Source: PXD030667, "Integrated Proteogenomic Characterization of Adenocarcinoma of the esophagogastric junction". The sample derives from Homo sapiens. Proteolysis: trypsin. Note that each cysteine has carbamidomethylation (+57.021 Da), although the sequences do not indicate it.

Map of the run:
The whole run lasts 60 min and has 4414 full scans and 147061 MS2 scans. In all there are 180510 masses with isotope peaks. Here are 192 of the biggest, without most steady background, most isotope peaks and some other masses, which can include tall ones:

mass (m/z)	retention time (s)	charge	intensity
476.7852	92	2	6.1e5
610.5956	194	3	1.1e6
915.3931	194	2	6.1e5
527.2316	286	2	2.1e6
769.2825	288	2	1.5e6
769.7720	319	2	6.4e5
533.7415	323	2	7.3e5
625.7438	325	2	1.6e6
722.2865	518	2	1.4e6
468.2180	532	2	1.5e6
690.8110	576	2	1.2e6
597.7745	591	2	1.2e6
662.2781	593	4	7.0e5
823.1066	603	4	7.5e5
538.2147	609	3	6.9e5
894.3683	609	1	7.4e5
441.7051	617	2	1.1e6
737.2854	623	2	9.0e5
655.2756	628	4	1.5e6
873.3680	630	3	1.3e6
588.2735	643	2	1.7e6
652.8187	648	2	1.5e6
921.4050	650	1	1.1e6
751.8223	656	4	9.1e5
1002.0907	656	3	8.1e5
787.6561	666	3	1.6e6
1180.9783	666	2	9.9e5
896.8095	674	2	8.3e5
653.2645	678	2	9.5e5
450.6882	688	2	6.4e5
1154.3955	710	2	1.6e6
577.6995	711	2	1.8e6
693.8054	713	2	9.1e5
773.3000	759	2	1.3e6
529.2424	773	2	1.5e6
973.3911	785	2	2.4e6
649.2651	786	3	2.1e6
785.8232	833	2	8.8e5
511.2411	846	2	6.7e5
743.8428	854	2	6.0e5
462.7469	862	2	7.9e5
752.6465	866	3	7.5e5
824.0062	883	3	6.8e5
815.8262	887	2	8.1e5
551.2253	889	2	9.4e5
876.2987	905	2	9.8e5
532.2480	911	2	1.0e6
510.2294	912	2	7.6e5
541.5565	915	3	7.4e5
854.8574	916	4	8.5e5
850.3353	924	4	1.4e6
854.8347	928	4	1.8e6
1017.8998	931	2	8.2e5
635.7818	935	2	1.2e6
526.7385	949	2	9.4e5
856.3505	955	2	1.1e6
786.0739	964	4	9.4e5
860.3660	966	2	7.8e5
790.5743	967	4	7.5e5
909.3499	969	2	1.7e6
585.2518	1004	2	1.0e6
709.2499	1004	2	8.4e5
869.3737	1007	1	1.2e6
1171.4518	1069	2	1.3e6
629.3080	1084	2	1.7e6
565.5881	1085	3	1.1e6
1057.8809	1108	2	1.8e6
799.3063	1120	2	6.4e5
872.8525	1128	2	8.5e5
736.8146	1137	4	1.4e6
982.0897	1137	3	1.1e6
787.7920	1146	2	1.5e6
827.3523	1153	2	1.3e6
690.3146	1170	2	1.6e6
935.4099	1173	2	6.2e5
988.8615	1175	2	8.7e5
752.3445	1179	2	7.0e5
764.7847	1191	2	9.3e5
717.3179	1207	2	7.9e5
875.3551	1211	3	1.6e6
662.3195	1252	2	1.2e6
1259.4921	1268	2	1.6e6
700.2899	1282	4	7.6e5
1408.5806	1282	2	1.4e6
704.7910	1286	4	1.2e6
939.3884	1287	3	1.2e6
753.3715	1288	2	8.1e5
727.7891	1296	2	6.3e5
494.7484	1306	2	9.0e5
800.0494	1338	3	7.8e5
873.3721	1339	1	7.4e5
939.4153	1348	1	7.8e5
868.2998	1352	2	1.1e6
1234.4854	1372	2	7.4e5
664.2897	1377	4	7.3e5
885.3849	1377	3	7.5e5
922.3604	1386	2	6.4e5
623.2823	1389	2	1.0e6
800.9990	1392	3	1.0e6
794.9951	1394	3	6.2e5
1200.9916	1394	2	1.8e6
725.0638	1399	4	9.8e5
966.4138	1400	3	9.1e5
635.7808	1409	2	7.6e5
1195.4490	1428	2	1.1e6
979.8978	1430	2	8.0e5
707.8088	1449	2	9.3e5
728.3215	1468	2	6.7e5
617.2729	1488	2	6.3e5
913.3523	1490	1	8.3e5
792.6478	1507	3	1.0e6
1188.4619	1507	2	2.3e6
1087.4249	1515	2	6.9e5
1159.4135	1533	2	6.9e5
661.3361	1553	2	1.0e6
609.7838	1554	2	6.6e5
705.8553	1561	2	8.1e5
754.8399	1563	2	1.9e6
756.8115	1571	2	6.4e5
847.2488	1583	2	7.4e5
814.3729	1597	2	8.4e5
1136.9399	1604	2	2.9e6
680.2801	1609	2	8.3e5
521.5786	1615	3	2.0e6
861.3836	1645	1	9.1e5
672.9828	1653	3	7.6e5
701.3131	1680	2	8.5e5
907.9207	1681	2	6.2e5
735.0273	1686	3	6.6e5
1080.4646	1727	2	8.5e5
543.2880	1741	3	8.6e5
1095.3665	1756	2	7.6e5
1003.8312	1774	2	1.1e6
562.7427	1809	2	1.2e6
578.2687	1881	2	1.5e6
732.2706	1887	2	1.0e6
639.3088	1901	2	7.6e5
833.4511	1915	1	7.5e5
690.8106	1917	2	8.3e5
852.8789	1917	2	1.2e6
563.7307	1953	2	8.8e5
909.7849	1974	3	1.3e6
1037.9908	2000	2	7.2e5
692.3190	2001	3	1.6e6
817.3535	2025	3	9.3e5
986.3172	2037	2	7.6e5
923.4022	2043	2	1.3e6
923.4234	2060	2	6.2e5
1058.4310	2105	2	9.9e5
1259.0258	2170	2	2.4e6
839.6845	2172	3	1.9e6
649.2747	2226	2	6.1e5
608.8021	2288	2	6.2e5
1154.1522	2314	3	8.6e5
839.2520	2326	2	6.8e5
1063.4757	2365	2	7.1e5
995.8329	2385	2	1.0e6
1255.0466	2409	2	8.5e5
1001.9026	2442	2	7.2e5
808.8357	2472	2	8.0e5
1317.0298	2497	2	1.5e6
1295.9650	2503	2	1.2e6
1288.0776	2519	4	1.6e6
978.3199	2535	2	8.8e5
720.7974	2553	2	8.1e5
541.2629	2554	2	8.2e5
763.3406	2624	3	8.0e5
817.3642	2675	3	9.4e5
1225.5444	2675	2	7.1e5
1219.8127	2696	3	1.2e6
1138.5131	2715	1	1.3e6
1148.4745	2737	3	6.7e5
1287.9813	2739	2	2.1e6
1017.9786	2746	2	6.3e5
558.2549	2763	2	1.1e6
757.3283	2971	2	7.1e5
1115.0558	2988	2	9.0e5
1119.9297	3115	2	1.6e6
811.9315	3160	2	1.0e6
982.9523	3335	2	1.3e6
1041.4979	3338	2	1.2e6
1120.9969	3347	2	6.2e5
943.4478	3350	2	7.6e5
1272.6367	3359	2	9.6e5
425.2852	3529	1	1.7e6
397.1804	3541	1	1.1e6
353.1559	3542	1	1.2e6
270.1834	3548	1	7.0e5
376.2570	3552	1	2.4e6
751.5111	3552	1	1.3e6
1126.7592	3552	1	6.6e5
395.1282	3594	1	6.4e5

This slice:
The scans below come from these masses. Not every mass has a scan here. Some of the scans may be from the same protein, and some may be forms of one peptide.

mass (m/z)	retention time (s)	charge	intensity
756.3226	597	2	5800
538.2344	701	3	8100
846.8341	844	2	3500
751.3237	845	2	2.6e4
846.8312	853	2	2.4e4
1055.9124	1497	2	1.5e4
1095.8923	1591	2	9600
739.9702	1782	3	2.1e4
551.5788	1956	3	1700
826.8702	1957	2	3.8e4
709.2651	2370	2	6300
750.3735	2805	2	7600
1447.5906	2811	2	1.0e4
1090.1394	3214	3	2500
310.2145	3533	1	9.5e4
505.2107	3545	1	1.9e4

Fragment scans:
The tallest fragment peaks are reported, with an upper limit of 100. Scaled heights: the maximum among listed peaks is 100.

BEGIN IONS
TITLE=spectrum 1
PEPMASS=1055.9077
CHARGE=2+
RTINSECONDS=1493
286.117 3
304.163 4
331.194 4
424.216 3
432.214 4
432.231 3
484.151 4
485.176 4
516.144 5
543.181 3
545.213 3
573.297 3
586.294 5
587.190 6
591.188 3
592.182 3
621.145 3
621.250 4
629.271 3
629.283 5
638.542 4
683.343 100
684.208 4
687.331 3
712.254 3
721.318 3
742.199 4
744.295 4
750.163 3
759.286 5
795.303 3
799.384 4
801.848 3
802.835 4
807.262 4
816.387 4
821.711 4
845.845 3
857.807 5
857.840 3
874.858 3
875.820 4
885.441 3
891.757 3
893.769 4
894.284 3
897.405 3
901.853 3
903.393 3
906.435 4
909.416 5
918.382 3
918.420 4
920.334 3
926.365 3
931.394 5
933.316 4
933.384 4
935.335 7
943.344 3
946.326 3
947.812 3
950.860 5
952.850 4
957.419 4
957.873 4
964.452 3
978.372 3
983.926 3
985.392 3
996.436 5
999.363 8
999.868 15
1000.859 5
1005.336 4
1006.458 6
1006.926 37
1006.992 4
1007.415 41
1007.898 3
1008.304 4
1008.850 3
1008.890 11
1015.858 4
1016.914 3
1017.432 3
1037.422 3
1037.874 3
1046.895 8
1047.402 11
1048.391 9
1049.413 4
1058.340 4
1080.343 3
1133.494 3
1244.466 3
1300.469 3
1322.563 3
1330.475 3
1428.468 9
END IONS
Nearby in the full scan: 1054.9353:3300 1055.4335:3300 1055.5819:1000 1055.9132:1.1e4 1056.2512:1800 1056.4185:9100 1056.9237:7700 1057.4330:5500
Interpreted peaks:
| m/z | ion |
|---|---|
| 304.163 | y2+ +ER |
| 432.214 | y4+ +GA |
| 586.294 | y6+ +GP |
| 683.343 | y7+ +P |
| 999.363 | y19++ |
| 629.283 | b6+ |
| 744.295 | b7+ +D |
| 1428.468 | b13+ |
| 909.416 | y9-H2O+ |
| 996.436 | y10-H3PO4+ |
| 901.853 | y18-H3PO4++ |
| 1330.475 | b13-H3PO4+ |
| 1006.926 | p-H3PO4++ |
| 1046.895 | p-H2O++ |
| 1047.402 | p-NH3++ |
| 999.868 | y19++ M+1 |
Suggested sequence: LPSDTDDSDAS(ph)EDPGPGAER, 70%; LPSDTDDS(ph)DASEDPGPGAER, 20%
Localization is not certain.
Protein: 18S rRNA aminocarboxypropyltransferase (TSR3, Q9UJK0)

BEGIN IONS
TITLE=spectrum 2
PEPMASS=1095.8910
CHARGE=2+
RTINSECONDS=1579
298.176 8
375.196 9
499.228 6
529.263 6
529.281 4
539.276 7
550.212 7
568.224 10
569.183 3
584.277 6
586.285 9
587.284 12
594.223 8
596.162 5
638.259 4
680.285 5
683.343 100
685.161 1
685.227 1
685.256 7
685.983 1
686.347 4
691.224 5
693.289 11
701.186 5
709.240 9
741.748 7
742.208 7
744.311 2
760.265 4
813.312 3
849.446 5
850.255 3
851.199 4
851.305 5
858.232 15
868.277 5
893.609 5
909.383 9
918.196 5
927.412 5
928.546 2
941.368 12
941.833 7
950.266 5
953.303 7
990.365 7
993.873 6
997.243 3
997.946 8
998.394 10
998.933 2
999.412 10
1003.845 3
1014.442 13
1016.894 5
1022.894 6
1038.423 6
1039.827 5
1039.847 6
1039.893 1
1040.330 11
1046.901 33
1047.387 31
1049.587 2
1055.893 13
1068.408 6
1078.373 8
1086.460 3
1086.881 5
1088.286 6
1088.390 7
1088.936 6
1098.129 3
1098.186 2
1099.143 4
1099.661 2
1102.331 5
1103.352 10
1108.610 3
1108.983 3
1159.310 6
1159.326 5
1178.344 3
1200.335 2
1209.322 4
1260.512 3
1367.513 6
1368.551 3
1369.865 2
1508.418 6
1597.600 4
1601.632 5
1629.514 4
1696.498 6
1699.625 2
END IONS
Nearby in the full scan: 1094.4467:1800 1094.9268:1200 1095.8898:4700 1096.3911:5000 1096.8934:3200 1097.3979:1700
Interpreted peaks:
| m/z | ion |
|---|---|
| 375.196 | y3+ +AER |
| 529.281 | y5+ +PG |
| 586.285 | y6+ +G |
| 683.343 | y7+ +P |
| 927.412 | y9+ +ED |
| 1014.442 | y10+ +S |
| 1367.513 | y13+ +S(ph)DA |
| 594.223 | b5+ |
| 709.240 | b6+ +D |
| 1508.418 | b13+ |
| 941.833 | y18-H3PO4++ |
| 990.365 | y19-H3PO4++ |
| 691.224 | b6-H2O+ |
| 1088.286 | b9-H2O+ |
| 1159.326 | b10-H2O+ |
| 1046.901 | p-H3PO4++ |
| 1086.881 | p-H2O++ |
Suggested sequence: LPS(ph)DTDDS(ph)DASEDPGPGAER, 60%; LPSDT(ph)DDS(ph)DASEDPGPGAER, 35%
Localization is not certain.
Protein: 18S rRNA aminocarboxypropyltransferase (TSR3, Q9UJK0)

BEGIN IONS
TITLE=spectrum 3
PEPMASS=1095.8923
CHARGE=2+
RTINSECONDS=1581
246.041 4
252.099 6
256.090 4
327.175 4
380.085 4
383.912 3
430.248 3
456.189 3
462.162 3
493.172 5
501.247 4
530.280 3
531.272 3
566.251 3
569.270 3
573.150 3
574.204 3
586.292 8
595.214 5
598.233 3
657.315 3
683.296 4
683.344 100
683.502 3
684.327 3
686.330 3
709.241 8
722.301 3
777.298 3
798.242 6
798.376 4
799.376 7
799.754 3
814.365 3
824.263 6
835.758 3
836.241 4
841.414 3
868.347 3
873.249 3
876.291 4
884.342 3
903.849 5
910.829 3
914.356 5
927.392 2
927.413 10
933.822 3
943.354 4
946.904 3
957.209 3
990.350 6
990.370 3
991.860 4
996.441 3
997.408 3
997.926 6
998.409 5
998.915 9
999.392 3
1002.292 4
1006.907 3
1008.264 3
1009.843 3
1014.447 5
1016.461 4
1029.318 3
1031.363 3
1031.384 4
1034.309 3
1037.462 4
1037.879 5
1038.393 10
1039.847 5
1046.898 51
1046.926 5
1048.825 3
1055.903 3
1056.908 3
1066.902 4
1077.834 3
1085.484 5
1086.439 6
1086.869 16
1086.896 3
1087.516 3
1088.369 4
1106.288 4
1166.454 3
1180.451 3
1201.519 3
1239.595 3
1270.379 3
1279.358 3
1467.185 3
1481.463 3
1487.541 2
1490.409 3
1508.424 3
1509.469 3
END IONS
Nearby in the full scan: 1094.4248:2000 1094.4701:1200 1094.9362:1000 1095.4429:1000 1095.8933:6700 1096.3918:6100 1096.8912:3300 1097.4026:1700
Interpreted peaks:
| m/z | ion |
|---|---|
| 586.292 | y6+ |
| 683.344 | y7+ +P |
| 798.376 | y8+ +D |
| 927.413 | y9+ +E |
| 1014.447 | y10+ +S |
| 1085.484 | y11+ +A |
| 493.172 | b4+ |
| 709.241 | b6+ +TD |
| 824.263 | b7+ +D |
| 1106.288 | b9+ +S(ph)D |
| 1508.424 | b13+ |
| 569.270 | y6-NH3+ |
| 996.441 | y10-H2O+ |
| 997.408 | y10-NH3+ |
| 990.370 | y19-H3PO4++ |
| 1490.409 | b13-H2O+ |
| 1046.898 | p-H3PO4++ |
| 1086.896 | p-H2O++ |
| 380.085 | internal-PS(ph)D |
Suggested sequence: LPS(ph)DTDDS(ph)DASEDPGPGAER, 80%; LPSDT(ph)DDS(ph)DASEDPGPGAER, 15%
Localization is not certain.
Protein: 18S rRNA aminocarboxypropyltransferase (TSR3, Q9UJK0)

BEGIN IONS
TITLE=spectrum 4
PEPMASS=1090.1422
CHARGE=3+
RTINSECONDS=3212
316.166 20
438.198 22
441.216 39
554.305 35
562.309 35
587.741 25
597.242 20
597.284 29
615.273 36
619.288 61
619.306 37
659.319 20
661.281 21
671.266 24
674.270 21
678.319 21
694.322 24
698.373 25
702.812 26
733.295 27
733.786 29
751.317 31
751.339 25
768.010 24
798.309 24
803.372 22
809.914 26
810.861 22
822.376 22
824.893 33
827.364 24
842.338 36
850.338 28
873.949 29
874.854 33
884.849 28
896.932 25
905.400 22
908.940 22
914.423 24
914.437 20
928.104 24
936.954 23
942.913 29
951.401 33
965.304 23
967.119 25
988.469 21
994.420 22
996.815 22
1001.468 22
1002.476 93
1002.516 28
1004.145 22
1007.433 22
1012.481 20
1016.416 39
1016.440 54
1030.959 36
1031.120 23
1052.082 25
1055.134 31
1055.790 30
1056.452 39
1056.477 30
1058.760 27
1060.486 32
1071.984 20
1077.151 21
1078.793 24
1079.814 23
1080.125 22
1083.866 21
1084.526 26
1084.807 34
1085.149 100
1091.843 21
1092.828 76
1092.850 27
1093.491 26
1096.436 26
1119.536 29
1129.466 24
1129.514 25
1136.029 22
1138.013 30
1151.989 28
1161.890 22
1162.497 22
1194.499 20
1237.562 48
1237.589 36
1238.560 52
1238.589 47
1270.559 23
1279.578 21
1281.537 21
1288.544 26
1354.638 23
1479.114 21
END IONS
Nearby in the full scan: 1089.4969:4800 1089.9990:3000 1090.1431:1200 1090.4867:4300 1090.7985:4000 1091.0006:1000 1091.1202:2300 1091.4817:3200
Interpreted peaks:
| m/z | ion |
|---|---|
| 441.216 | y3+ +YMK |
| 554.305 | y4+ +L |
| 1237.589 | y10+ |
| 619.288 | y10++ |
| 936.954 | y16++ |
| 1281.537 | b12+ |
| 1016.440 | b19++ |
| 1129.466 | b21++ +PE |
| 1071.984 | y19-NH3++ |
| 733.295 | b14-H2O++ |
| 850.338 | b16-H2O++ |
| 1007.433 | b19-H2O++ |
| 1056.452 | b20-NH3++ |
| 1238.589 | y10+ M+1 |
Suggested sequence: LHSLS(ph)TSSDTTADSFSSLNPEEQEALYMK, 15%; LHS(ph)LSTSSDTTADSFSSLNPEEQEALYMK, 10%; LHSLSTS(ph)SDTTADSFSSLNPEEQEALYMK, 10%; LHSLSTSS(ph)DTTADSFSSLNPEEQEALYMK, 10%
Localization is not certain.
Protein: Oxysterol-binding protein-related protein 7 (OSBPL7, Q9BZF2), if the peptide is right

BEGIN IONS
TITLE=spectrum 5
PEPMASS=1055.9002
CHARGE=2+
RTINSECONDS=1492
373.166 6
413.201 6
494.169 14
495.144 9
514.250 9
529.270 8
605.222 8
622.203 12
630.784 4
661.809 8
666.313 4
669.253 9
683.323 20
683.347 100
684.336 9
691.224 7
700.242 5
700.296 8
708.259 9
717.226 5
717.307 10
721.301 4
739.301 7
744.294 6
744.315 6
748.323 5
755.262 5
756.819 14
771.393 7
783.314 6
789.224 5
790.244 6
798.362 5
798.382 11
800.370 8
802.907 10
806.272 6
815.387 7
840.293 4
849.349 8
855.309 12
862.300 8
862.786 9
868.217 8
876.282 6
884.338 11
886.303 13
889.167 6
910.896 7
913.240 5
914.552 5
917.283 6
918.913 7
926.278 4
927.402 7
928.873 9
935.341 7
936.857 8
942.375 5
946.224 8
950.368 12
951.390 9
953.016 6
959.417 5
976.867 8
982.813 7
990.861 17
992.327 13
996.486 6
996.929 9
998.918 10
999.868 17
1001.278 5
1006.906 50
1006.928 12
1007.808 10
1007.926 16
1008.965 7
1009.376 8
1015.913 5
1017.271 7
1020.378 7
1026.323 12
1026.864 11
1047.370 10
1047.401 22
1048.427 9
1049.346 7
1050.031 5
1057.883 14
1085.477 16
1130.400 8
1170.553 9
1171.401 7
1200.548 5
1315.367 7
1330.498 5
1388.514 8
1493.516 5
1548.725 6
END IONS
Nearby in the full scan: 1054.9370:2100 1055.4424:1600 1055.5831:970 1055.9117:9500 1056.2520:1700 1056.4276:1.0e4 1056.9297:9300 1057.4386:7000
Interpreted peaks:
| m/z | ion |
|---|---|
| 529.270 | y5+ |
| 683.347 | y7+ +PG |
| 798.382 | y8+ +D |
| 927.402 | y9+ +E |
| 1085.477 | y11+ +AS |
| 413.201 | b4+ |
| 514.250 | b5+ +T |
| 744.315 | b7+ +DD |
| 1026.323 | b9+ +S(ph)D |
| 666.313 | y7-NH3+ |
| 950.368 | y19-H3PO4++ |
| 990.861 | y19-NH3++ |
| 1330.498 | b13-H3PO4+ |
| 1006.928 | p-H3PO4++ |
| 1047.401 | p-NH3++ |
Suggested sequence: LPSDTDDS(ph)DASEDPGPGAER, 80%; LPSDT(ph)DDSDASEDPGPGAER, 5%
Localization is not certain.
Protein: 18S rRNA aminocarboxypropyltransferase (TSR3, Q9UJK0)

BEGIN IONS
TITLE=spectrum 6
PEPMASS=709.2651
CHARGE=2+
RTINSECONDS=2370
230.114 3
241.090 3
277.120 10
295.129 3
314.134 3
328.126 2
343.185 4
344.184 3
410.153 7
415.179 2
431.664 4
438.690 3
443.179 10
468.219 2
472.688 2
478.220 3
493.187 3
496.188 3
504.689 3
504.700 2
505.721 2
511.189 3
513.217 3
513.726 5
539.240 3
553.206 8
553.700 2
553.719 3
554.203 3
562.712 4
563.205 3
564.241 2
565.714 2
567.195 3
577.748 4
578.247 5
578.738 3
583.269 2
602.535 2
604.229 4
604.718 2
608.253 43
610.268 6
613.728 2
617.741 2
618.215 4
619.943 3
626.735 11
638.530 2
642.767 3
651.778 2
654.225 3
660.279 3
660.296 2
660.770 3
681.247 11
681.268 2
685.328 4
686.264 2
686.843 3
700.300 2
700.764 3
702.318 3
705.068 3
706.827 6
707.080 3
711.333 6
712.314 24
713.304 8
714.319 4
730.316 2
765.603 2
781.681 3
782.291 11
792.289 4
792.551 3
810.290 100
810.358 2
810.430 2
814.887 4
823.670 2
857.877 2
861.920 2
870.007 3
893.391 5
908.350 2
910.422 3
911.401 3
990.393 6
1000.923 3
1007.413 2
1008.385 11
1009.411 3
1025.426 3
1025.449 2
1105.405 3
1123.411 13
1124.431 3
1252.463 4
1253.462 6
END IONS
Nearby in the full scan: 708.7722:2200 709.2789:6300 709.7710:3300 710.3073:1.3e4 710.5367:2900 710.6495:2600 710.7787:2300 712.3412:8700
Interpreted peaks:
| m/z | ion |
|---|---|
| 295.129 | y2+ +EF |
| 410.153 | y3+ +D |
| 608.253 | y5+ +PT |
| 908.350 | y8+ +GNE |
| 343.185 | b2+ +RW |
| 567.195 | b4+ +S(ph)G |
| 681.247 | b5+ +N |
| 810.290 | b6+ +E |
| 1008.385 | b8+ +PT |
| 504.700 | b8++ |
| 1123.411 | b9+ +D |
| 1252.463 | b10+ +E |
| 626.735 | b10++ |
| 277.120 | y2-H2O+ |
| 493.187 | y4-H2O+ |
| 583.269 | b5-H3PO4+ |
| 712.314 | b6-H3PO4+ |
| 792.289 | b6-H2O+ |
| 910.422 | b8-H3PO4+ |
| 990.393 | b8-H2O+ |
| 496.188 | b8-NH3++ |
| 1025.449 | b9-H3PO4+ |
| 1105.405 | b9-H2O+ |
| 513.217 | b9-H3PO4++ |
| 553.206 | b9-H2O++ |
| 553.700 | b9-NH3++ |
| 577.748 | b10-H3PO4++ |
| 617.741 | b10-H2O++ |
| 618.215 | b10-NH3++ |
| 782.291 | a6+ |
| 660.279 | p-H3PO4++ |
| 700.764 | p-NH3++ |
| 314.134 | internal-PTD |
| 554.203 | b9-NH3++ M+1 |
| 578.247 | b10-H3PO4++ M+1 |
| 1253.462 | b10+ M+1 |
Suggested sequence: RWS(ph)GNEPTDEF, 99%
Protein: DISP complex protein LRCH3 (LRCH3, Q96II8)

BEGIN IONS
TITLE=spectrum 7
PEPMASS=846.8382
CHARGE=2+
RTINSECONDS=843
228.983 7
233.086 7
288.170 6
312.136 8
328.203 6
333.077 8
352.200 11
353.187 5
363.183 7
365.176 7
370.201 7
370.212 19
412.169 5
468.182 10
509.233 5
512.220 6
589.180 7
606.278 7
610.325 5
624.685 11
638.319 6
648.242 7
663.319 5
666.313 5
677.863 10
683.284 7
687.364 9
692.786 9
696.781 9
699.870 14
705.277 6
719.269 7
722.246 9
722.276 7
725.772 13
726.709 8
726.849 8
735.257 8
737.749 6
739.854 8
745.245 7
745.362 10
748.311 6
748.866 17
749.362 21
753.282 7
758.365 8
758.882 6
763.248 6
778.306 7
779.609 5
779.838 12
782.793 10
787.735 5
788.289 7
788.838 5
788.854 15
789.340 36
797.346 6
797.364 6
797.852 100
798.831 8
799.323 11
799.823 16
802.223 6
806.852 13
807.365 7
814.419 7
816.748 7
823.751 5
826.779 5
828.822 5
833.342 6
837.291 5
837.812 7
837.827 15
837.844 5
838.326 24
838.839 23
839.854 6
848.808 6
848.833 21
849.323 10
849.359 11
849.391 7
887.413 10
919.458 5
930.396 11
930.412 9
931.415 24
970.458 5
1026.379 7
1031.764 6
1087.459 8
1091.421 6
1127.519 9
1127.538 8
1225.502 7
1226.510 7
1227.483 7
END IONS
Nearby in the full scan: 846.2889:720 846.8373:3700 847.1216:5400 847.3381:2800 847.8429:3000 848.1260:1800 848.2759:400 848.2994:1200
Interpreted peaks:
| m/z | ion |
|---|---|
| 512.220 | y4+ |
| 833.342 | y7+ +PSH |
| 930.412 | y8+ +P |
| 725.772 | y12++ |
| 509.233 | b4+ |
| 683.284 | b12++ |
| 638.319 | y6-H3PO4+ |
| 719.269 | y6-NH3+ |
| 919.458 | y9-H3PO4+ |
| 745.245 | b6-H2O+ |
| 1026.379 | b9-H2O+ |
| 797.852 | p-H3PO4++ |
| 837.827 | p-H2O++ |
| 838.326 | p-NH3++ |
Suggested sequence: EIEHS(ph)SPPSHSPKT(ph), 45%; EIEHS(ph)SPPSHS(ph)PKT, 30%; EIEHSS(ph)PPSHSPKT(ph), 5%; EIEHS(ph)SPPS(ph)HSPKT, 5%
Localization is not certain.
Protein: Lysosomal cholesterol signaling protein (GPR155, Q7Z3F1)

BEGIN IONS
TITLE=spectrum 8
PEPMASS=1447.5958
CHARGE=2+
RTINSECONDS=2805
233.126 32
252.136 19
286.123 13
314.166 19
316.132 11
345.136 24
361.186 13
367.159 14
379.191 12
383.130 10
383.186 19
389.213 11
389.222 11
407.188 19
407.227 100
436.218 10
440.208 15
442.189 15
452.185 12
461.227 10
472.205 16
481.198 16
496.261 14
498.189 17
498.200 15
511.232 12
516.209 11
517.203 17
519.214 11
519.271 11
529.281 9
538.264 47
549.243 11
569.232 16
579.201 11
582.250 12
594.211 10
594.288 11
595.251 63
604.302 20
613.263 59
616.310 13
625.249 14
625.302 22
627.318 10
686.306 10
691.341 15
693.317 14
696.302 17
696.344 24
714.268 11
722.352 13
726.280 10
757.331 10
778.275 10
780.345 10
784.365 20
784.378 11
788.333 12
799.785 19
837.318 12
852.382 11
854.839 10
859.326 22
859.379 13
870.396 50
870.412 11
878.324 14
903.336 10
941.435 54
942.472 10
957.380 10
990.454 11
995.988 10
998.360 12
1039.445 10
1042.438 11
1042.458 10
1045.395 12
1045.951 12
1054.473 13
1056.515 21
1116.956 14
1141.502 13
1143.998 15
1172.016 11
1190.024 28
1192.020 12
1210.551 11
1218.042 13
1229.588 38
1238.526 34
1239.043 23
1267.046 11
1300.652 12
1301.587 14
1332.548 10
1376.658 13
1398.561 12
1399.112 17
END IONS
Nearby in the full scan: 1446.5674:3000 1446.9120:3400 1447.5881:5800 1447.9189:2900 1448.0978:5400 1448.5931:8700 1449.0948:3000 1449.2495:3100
Interpreted peaks:
| m/z | ion |
|---|---|
| 407.227 | y3+ +PYK |
| 538.264 | y4+ +M |
| 625.302 | y5+ +S |
| 696.344 | y6+ +A |
| 870.396 | y8+ +SS |
| 941.435 | y9+ +A |
| 1238.526 | y24++ |
| 1267.046 | y25++ +G |
| 1332.548 | y26++ +M |
| 516.209 | b5+ |
| 613.263 | b6+ +P |
| 852.382 | y8-H2O+ |
| 1218.042 | y25-H3PO4++ |
| 498.200 | b5-H2O+ |
| 595.251 | b6-H2O+ |
| 286.123 | internal-MGP |
| 316.132 | internal-SMP |
| 517.203 | internal-PASTC |
Suggested sequence: TEMGPPPSPASTCSDAS(ph)SIASSASMPYK, 40%; TEMGPPPSPASTCSDASS(ph)IASSASMPYK, 25%; TEMGPPPSPASTCS(ph)DASSIASSASMPYK, 10%; TEMGPPPS(ph)PASTCSDASSIASSASMPYK, 10%
Localization is not certain.
Protein: E3 ubiquitin-protein ligase UBR5 (UBR5, O95071)

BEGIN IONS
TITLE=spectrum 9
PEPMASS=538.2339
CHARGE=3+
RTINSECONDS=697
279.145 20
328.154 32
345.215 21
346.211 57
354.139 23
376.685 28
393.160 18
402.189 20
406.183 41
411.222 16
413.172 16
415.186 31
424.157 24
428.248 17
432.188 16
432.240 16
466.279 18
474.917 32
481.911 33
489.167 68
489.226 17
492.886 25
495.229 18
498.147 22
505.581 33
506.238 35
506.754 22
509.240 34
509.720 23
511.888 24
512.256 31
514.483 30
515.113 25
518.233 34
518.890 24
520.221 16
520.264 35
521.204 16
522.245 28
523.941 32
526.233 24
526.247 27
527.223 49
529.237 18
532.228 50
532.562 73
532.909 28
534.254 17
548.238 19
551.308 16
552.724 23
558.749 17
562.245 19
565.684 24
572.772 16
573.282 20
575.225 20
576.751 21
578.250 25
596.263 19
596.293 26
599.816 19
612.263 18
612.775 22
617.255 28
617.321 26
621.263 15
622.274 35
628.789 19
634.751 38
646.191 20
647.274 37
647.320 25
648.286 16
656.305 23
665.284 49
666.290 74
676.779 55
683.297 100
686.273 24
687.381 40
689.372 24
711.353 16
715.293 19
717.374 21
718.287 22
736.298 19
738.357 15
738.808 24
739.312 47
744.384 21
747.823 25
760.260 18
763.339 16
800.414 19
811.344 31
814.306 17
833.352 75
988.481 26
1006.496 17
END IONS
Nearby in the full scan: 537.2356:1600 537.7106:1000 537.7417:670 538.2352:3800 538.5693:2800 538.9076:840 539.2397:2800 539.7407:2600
Interpreted peaks:
| m/z | ion |
|---|---|
| 345.215 | y3+ +PKT |
| 432.240 | y4+ +S |
| 736.298 | y6+ +S(ph)H |
| 833.352 | y7+ +P |
| 621.263 | y11++ |
| 509.240 | b4+ |
| 596.263 | b5+ +S |
| 683.297 | b6+ +S |
| 634.751 | b11++ |
| 718.287 | y6-H2O+ |
| 1006.496 | y10-H3PO4+ |
| 612.263 | y11-H2O++ |
| 676.779 | y12-H2O++ |
| 578.250 | b5-H2O+ |
| 665.284 | b6-H2O+ |
| 738.808 | b13-NH3++ |
| 505.581 | p-H3PO4+++ |
| 532.228 | p-H2O+++ |
| 532.562 | p-NH3+++ |
| 354.139 | internal-EHS |
Suggested sequence: EIEHSSPPS(ph)HSPKT, 55%; EIEHSSPPSHS(ph)PKT, 45%
Localization is not certain.
Protein: Lysosomal cholesterol signaling protein (GPR155, Q7Z3F1)

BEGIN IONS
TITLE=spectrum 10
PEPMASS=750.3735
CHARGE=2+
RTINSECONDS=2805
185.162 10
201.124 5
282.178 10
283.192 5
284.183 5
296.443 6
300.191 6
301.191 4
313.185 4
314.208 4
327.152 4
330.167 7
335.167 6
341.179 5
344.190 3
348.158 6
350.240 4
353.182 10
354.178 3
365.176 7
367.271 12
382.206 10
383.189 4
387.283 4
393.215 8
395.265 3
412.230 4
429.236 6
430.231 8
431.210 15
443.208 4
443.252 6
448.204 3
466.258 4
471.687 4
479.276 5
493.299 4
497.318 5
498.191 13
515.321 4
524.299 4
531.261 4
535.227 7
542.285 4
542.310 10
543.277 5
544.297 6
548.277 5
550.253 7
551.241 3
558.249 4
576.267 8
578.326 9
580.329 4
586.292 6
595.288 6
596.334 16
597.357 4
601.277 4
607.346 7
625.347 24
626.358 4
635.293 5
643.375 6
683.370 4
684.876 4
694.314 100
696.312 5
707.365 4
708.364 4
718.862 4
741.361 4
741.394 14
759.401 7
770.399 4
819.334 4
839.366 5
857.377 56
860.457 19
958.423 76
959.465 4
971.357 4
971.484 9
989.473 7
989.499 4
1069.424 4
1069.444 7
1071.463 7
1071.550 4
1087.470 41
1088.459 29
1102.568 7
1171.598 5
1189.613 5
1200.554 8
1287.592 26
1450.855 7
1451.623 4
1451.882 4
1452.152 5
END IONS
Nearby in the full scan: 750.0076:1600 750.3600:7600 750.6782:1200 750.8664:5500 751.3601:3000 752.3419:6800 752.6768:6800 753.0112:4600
Interpreted peaks:
| m/z | ion |
|---|---|
| 498.191 | y4+ |
| 694.314 | y6+ +PV |
| 857.377 | y7+ +Y |
| 958.423 | y8+ +T |
| 1087.470 | y9+ +E |
| 1200.554 | y10+ +L |
| 1287.592 | y11+ +S |
| 300.191 | b3+ +VLS |
| 542.310 | b5+ +LE |
| 643.375 | b6+ +T |
| 313.185 | y3-H3PO4+ |
| 596.334 | y6-H3PO4+ |
| 759.401 | y7-H3PO4+ |
| 839.366 | y7-H2O+ |
| 860.457 | y8-H3PO4+ |
| 989.499 | y9-H3PO4+ |
| 1069.444 | y9-H2O+ |
| 535.227 | y9-H2O++ |
| 1102.568 | y10-H3PO4+ |
| 1189.613 | y11-H3PO4+ |
| 635.293 | y11-H2O++ |
| 282.178 | b3-H2O+ |
| 395.265 | b4-H2O+ |
| 524.299 | b5-H2O+ |
| 625.347 | b6-H2O+ |
| 185.162 | a2+ |
| 741.361 | p-H2O++ |
| 201.124 | internal-LS |
| 314.208 | internal-LSL |
| 330.167 | internal-SLE |
| 431.210 | internal-SLET |
| 443.252 | internal-LSLE |
Suggested sequence: VLSLETYPVSS(ph)PK, 95%
Protein: Polyamine-transporting ATPase 13A3 (ATP13A3, Q9H7F0)

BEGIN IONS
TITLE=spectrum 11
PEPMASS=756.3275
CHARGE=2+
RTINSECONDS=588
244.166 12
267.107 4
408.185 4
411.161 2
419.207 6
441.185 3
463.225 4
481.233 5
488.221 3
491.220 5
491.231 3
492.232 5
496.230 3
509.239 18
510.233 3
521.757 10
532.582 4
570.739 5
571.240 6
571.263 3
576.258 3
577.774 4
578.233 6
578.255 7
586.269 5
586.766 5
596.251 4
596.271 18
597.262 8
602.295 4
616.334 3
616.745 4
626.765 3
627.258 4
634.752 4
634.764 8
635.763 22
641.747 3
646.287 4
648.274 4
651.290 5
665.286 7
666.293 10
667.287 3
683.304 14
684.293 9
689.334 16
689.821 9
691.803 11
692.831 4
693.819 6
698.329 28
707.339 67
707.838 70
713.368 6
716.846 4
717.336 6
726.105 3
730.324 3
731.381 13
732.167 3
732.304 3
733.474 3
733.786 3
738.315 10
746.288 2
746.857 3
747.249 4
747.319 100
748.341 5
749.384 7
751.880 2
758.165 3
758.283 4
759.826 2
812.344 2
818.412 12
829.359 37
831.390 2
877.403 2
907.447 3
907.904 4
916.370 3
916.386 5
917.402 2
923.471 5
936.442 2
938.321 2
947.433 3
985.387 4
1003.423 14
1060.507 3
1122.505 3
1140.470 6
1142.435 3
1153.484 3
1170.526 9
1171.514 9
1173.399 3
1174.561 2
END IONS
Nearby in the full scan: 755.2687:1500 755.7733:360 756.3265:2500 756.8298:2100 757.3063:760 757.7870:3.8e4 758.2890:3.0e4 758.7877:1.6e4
Interpreted peaks:
| m/z | ion |
|---|---|
| 244.166 | y2+ +PK |
| 411.161 | y3+ +S(ph) |
| 732.304 | y6+ +PSH |
| 829.359 | y7+ +P |
| 916.386 | y8+ +S |
| 1003.423 | y9+ +S |
| 1140.470 | y10+ +H |
| 570.739 | y10++ |
| 691.803 | y12++ +IE |
| 509.239 | b4+ |
| 596.271 | b5+ +S |
| 683.304 | b6+ +S |
| 877.403 | b8+ +PP |
| 634.752 | b11++ +SHS(ph) |
| 731.381 | y7-H3PO4+ |
| 812.344 | y7-NH3+ |
| 818.412 | y8-H3PO4+ |
| 521.757 | y10-H3PO4++ |
| 586.269 | y11-H3PO4++ |
| 626.765 | y11-NH3++ |
| 491.220 | b4-H2O+ |
| 578.255 | b5-H2O+ |
| 665.286 | b6-H2O+ |
| 1170.526 | b11-H3PO4+ |
| 707.339 | p-H3PO4++ |
| 747.319 | p-H2O++ |
| 267.107 | internal-EH |
| 571.240 | y10++ M+1 |
| 586.766 | y11-H3PO4++ M+1 |
| 707.838 | p-H3PO4++ M+1 |
Suggested sequence: EIEHSSPPSHS(ph)PK, 95%
Protein: Lysosomal cholesterol signaling protein (GPR155, Q7Z3F1)

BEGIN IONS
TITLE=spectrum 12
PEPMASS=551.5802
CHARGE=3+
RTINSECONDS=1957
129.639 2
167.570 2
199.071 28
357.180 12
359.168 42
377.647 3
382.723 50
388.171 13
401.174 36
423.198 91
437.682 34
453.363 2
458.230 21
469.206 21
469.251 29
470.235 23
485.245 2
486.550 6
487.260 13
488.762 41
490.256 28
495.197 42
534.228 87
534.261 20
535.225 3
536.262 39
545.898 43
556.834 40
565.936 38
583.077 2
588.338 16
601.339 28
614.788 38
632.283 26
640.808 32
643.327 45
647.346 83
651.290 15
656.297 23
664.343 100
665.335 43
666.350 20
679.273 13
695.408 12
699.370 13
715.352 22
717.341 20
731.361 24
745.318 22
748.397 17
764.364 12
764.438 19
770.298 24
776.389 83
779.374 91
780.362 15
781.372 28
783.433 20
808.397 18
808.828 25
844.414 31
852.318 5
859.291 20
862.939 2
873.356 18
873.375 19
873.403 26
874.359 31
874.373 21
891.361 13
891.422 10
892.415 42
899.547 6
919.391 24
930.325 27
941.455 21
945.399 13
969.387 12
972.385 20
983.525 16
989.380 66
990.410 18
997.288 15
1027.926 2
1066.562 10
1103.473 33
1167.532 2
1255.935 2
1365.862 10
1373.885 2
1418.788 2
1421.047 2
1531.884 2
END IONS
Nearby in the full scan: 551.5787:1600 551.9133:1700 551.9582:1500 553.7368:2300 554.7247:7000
Interpreted peaks:
| m/z | ion |
|---|---|
| 423.198 | y3+ +M(ox)TR |
| 664.343 | y5+ +LQ |
| 779.374 | y6+ +D |
| 745.318 | b6+ |
| 874.373 | b7+ +E |
| 437.682 | b7++ |
| 989.380 | b8+ +D |
| 495.197 | b8++ |
| 487.260 | y4-CH4SO+ |
| 534.228 | y4-NH3+ |
| 891.361 | y7-NH3+ |
| 534.261 | b5-H3PO4+ |
| 647.346 | b6-H3PO4+ |
| 776.389 | b7-H3PO4+ |
| 891.422 | b8-H3PO4+ |
| 545.898 | p-NH3+++ |
Suggested sequence: LVHDS(ph)LEDLQM(ox)TR, 90%
Protein: Polyamine-transporting ATPase 13A3 (ATP13A3, Q9H7F0)

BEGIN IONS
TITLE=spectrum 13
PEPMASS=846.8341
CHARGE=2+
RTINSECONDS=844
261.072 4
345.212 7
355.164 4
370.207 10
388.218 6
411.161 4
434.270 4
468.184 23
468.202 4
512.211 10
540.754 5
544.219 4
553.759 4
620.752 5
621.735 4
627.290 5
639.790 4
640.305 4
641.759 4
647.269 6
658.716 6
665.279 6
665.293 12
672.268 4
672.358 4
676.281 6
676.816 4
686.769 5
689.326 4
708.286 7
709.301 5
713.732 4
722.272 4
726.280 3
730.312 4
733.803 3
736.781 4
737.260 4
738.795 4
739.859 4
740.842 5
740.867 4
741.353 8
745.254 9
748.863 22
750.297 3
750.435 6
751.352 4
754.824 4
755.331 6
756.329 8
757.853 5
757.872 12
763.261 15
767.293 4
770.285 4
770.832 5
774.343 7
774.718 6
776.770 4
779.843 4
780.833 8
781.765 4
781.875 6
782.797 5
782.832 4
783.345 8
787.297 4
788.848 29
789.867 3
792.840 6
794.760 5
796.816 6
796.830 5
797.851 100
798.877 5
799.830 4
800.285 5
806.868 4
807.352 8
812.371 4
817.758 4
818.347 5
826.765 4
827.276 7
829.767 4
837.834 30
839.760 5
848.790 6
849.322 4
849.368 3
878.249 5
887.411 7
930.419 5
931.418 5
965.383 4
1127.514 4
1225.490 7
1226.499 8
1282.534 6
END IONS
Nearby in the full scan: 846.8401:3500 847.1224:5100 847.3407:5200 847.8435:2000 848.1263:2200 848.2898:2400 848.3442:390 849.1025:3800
Interpreted peaks:
| m/z | ion |
|---|---|
| 345.212 | y3+ +PKT |
| 512.211 | y4+ +S(ph) |
| 930.419 | y8+ |
| 763.261 | b6+ |
| 787.297 | b13++ |
| 665.293 | b6-H3PO4+ |
| 745.254 | b6-H2O+ |
| 797.851 | p-H3PO4++ |
| 837.834 | p-H2O++ |
| 931.418 | y8+ M+1 |
Suggested sequence: EIEHSS(ph)PPSHS(ph)PKT, 50%; EIEHS(ph)SPPSHS(ph)PKT, 35%
Localization is not certain.
Protein: Lysosomal cholesterol signaling protein (GPR155, Q7Z3F1)

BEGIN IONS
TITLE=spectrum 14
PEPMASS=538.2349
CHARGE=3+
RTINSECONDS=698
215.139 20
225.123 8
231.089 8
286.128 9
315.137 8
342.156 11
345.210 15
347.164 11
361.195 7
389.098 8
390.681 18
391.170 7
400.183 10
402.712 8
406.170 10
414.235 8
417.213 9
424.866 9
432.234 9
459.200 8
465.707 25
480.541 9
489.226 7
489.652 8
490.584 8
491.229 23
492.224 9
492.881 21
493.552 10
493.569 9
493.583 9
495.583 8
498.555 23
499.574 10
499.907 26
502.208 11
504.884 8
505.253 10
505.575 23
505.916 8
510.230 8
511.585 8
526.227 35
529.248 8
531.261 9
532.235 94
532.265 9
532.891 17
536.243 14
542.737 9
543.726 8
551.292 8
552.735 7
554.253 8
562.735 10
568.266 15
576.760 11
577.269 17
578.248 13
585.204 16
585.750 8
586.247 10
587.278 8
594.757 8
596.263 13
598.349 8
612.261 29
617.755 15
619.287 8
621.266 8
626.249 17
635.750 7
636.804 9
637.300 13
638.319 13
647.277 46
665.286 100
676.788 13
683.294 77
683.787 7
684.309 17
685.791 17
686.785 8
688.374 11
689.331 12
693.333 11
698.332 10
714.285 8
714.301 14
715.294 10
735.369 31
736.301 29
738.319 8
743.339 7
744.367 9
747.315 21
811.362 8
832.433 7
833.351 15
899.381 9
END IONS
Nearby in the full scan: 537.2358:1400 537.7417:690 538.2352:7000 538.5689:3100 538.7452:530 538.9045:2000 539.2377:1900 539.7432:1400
Against scan 11, the neutral mass is about 101.04 Da heavier. Shared peaks include scan 11's b5+ and b6+. Shifted by that mass, divided by the ion's charge: scan 11's y2+ to 345.210 (y3+ here), y6+ to 833.351 (y7+ here), y10++ to 621.266 (y11++ here).
Interpreted peaks:
| m/z | ion |
|---|---|
| 345.210 | y3+ +PKT |
| 736.301 | y6+ +SHS(ph) |
| 833.351 | y7+ +P |
| 465.707 | y8++ +P |
| 552.735 | y10++ +SS |
| 621.266 | y11++ +H |
| 685.791 | y12++ +E |
| 596.263 | b5+ |
| 683.294 | b6+ +S |
| 342.156 | b6++ |
| 390.681 | b7++ +P |
| 747.315 | b13++ |
| 414.235 | y4-H3PO4+ |
| 551.292 | y5-H3PO4+ |
| 638.319 | y6-H3PO4+ |
| 735.369 | y7-H3PO4+ |
| 832.433 | y8-H3PO4+ |
| 543.726 | y10-H2O++ |
| 612.261 | y11-H2O++ |
| 636.804 | y12-H3PO4++ |
| 676.788 | y12-H2O++ |
| 693.333 | y13-H3PO4++ |
| 225.123 | b2-H2O+ |
| 491.229 | b4-H2O+ |
| 578.248 | b5-H2O+ |
| 665.286 | b6-H2O+ |
| 585.750 | b11-H3PO4++ |
| 698.332 | b13-H3PO4++ |
| 738.319 | b13-H2O++ |
| 215.139 | a2+ |
| 568.266 | a5+ |
| 505.575 | p-H3PO4+++ |
| 532.235 | p-H2O+++ |
| 586.247 | b11-H3PO4++ M+1 |
| 637.300 | y12-H3PO4++ M+1 |
Suggested sequence: EIEHSSPPSHS(ph)PKT, 90%; EIEHSSPPS(ph)HSPKT, 5%
Localization is not certain.
Protein: Lysosomal cholesterol signaling protein (GPR155, Q7Z3F1)

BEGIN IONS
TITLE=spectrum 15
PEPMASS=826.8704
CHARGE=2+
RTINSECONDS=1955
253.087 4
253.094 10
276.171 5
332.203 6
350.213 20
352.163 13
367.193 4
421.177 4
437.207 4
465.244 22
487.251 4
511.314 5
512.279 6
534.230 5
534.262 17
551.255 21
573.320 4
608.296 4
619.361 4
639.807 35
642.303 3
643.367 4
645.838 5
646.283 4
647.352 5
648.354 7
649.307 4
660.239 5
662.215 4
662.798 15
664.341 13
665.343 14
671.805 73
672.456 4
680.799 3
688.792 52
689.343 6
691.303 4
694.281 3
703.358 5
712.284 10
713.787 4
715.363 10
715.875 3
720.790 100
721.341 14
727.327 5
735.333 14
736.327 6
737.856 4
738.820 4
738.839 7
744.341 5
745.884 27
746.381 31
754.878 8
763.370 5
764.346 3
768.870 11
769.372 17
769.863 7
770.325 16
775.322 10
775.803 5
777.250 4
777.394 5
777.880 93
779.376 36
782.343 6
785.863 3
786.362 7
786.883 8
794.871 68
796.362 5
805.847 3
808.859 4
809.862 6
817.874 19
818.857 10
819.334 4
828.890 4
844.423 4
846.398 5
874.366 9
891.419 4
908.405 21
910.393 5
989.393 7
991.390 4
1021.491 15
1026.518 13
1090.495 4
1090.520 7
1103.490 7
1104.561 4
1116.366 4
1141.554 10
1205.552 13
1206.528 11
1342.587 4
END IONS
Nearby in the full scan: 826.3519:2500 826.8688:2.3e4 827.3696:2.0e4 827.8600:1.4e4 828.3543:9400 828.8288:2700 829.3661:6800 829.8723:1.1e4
The same neutral mass as scan 12, at another charge and at about the same time. The peaks in common include that scan's b7+, b8+, y5+ and y6+.
Interpreted peaks:
| m/z | ion |
|---|---|
| 551.255 | y4+ |
| 664.341 | y5+ +L |
| 779.376 | y6+ +D |
| 908.405 | y7+ +E |
| 1021.491 | y8+ +L |
| 720.790 | y11++ +HDS(ph) |
| 770.325 | y12++ +V |
| 350.213 | b3+ +LVH |
| 465.244 | b4+ +D |
| 874.366 | b7+ +S(ph)LE |
| 989.393 | b8+ +D |
| 534.230 | y4-NH3+ |
| 1090.520 | y9-H3PO4+ |
| 1205.552 | y10-H3PO4+ |
| 1342.587 | y11-H3PO4+ |
| 671.805 | y11-H3PO4++ |
| 688.792 | y11-CH4SO++ |
| 712.284 | y11-NH3++ |
| 721.341 | y12-H3PO4++ |
| 332.203 | b3-H2O+ |
| 534.262 | b5-H3PO4+ |
| 647.352 | b6-H3PO4+ |
| 891.419 | b8-H3PO4+ |
| 777.880 | p-H3PO4++ |
| 794.871 | p-CH4SO++ |
| 817.874 | p-H2O++ |
Suggested sequence: LVHDS(ph)LEDLQM(ox)TR, 99%
Protein: Polyamine-transporting ATPase 13A3 (ATP13A3, Q9H7F0)

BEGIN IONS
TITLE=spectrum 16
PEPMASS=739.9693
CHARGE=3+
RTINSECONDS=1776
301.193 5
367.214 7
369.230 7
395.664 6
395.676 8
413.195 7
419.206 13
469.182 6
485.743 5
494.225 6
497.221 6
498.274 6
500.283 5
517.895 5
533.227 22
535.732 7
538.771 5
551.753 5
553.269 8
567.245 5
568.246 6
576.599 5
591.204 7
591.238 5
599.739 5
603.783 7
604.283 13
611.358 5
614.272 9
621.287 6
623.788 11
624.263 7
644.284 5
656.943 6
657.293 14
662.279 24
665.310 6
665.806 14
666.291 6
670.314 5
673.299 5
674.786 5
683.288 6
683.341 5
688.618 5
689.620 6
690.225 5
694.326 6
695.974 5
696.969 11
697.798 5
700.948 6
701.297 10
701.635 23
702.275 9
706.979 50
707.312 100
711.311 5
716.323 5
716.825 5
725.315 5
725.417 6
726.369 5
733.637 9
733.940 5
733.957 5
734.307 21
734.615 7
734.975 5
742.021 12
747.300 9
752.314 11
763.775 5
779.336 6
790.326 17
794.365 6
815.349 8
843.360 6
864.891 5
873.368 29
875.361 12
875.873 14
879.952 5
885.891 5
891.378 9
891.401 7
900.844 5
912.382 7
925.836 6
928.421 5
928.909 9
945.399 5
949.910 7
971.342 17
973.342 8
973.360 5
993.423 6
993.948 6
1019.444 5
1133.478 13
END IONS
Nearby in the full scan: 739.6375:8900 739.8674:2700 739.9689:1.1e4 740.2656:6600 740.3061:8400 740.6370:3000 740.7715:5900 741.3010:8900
Interpreted peaks:
| m/z | ion |
|---|---|
| 369.230 | y3+ +PPR |
| 498.274 | y4+ +E |
| 611.358 | y5+ +L |
| 726.369 | y6+ +D |
| 603.783 | y10++ |
| 875.361 | y15++ |
| 301.193 | b3+ +KTA |
| 945.399 | y17-H3PO4++ |
| 875.873 | b16-H3PO4++ |
| 706.979 | p-H3PO4+++ |
| 733.637 | p-H2O+++ |
| 733.957 | p-NH3+++ |
| 604.283 | y10++ M+1 |
| 707.312 | p-H3PO4+++ M+1 |
Suggested sequence: KTAS(ph)PEDSDMPDHDLEPPR via the M+1 peak, 20%; KTASPEDS(ph)DMPDHDLEPPR via the M+1 peak, 5%
Localization is not certain.
Protein: E3 ubiquitin-protein ligase UBR5 (UBR5, O95071), if the peptide is right

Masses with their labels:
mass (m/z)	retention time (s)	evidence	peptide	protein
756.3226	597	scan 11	EIEHSSPPSHS(ph)PK	GPR155
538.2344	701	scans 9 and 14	EIEHSSPPSHS(ph)PKT (site uncertain)	GPR155
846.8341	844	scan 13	EIEHSS(ph)PPSHS(ph)PKT (site uncertain)	GPR155
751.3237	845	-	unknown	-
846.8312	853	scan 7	EIEHS(ph)SPPSHSPKT(ph) (site uncertain)	GPR155
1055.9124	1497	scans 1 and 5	LPSDTDDS(ph)DASEDPGPGAER (site uncertain)	TSR3
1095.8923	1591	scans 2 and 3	LPS(ph)DTDDS(ph)DASEDPGPGAER (site uncertain)	TSR3
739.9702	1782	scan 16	KTAS(ph)PEDSDMPDHDLEPPR via the M+1 peak (only a guess)	UBR5, if the peptide is right
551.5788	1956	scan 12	LVHDS(ph)LEDLQM(ox)TR	ATP13A3
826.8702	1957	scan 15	LVHDS(ph)LEDLQM(ox)TR	ATP13A3
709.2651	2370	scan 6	RWS(ph)GNEPTDEF	LRCH3
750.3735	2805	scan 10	VLSLETYPVSS(ph)PK	ATP13A3
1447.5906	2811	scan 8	TEMGPPPSPASTCSDAS(ph)SIASSASMPYK (site uncertain)	UBR5
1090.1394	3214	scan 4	LHSLS(ph)TSSDTTADSFSSLNPEEQEALYMK (only a guess)	OSBPL7, if the peptide is right
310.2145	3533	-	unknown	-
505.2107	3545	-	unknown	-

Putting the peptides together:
- Scans 7, 9, 11, 13 and 14: 2 peptides of Lysosomal cholesterol signaling protein (GPR155, Q7Z3F1). These scans cover residues 857-870 of its 870 residues.
- Scans 10, 12 and 15: 2 peptides of Polyamine-transporting ATPase 13A3 (ATP13A3, Q9H7F0). These scans cover residues 88-100 and 813-825 of its 1226 residues.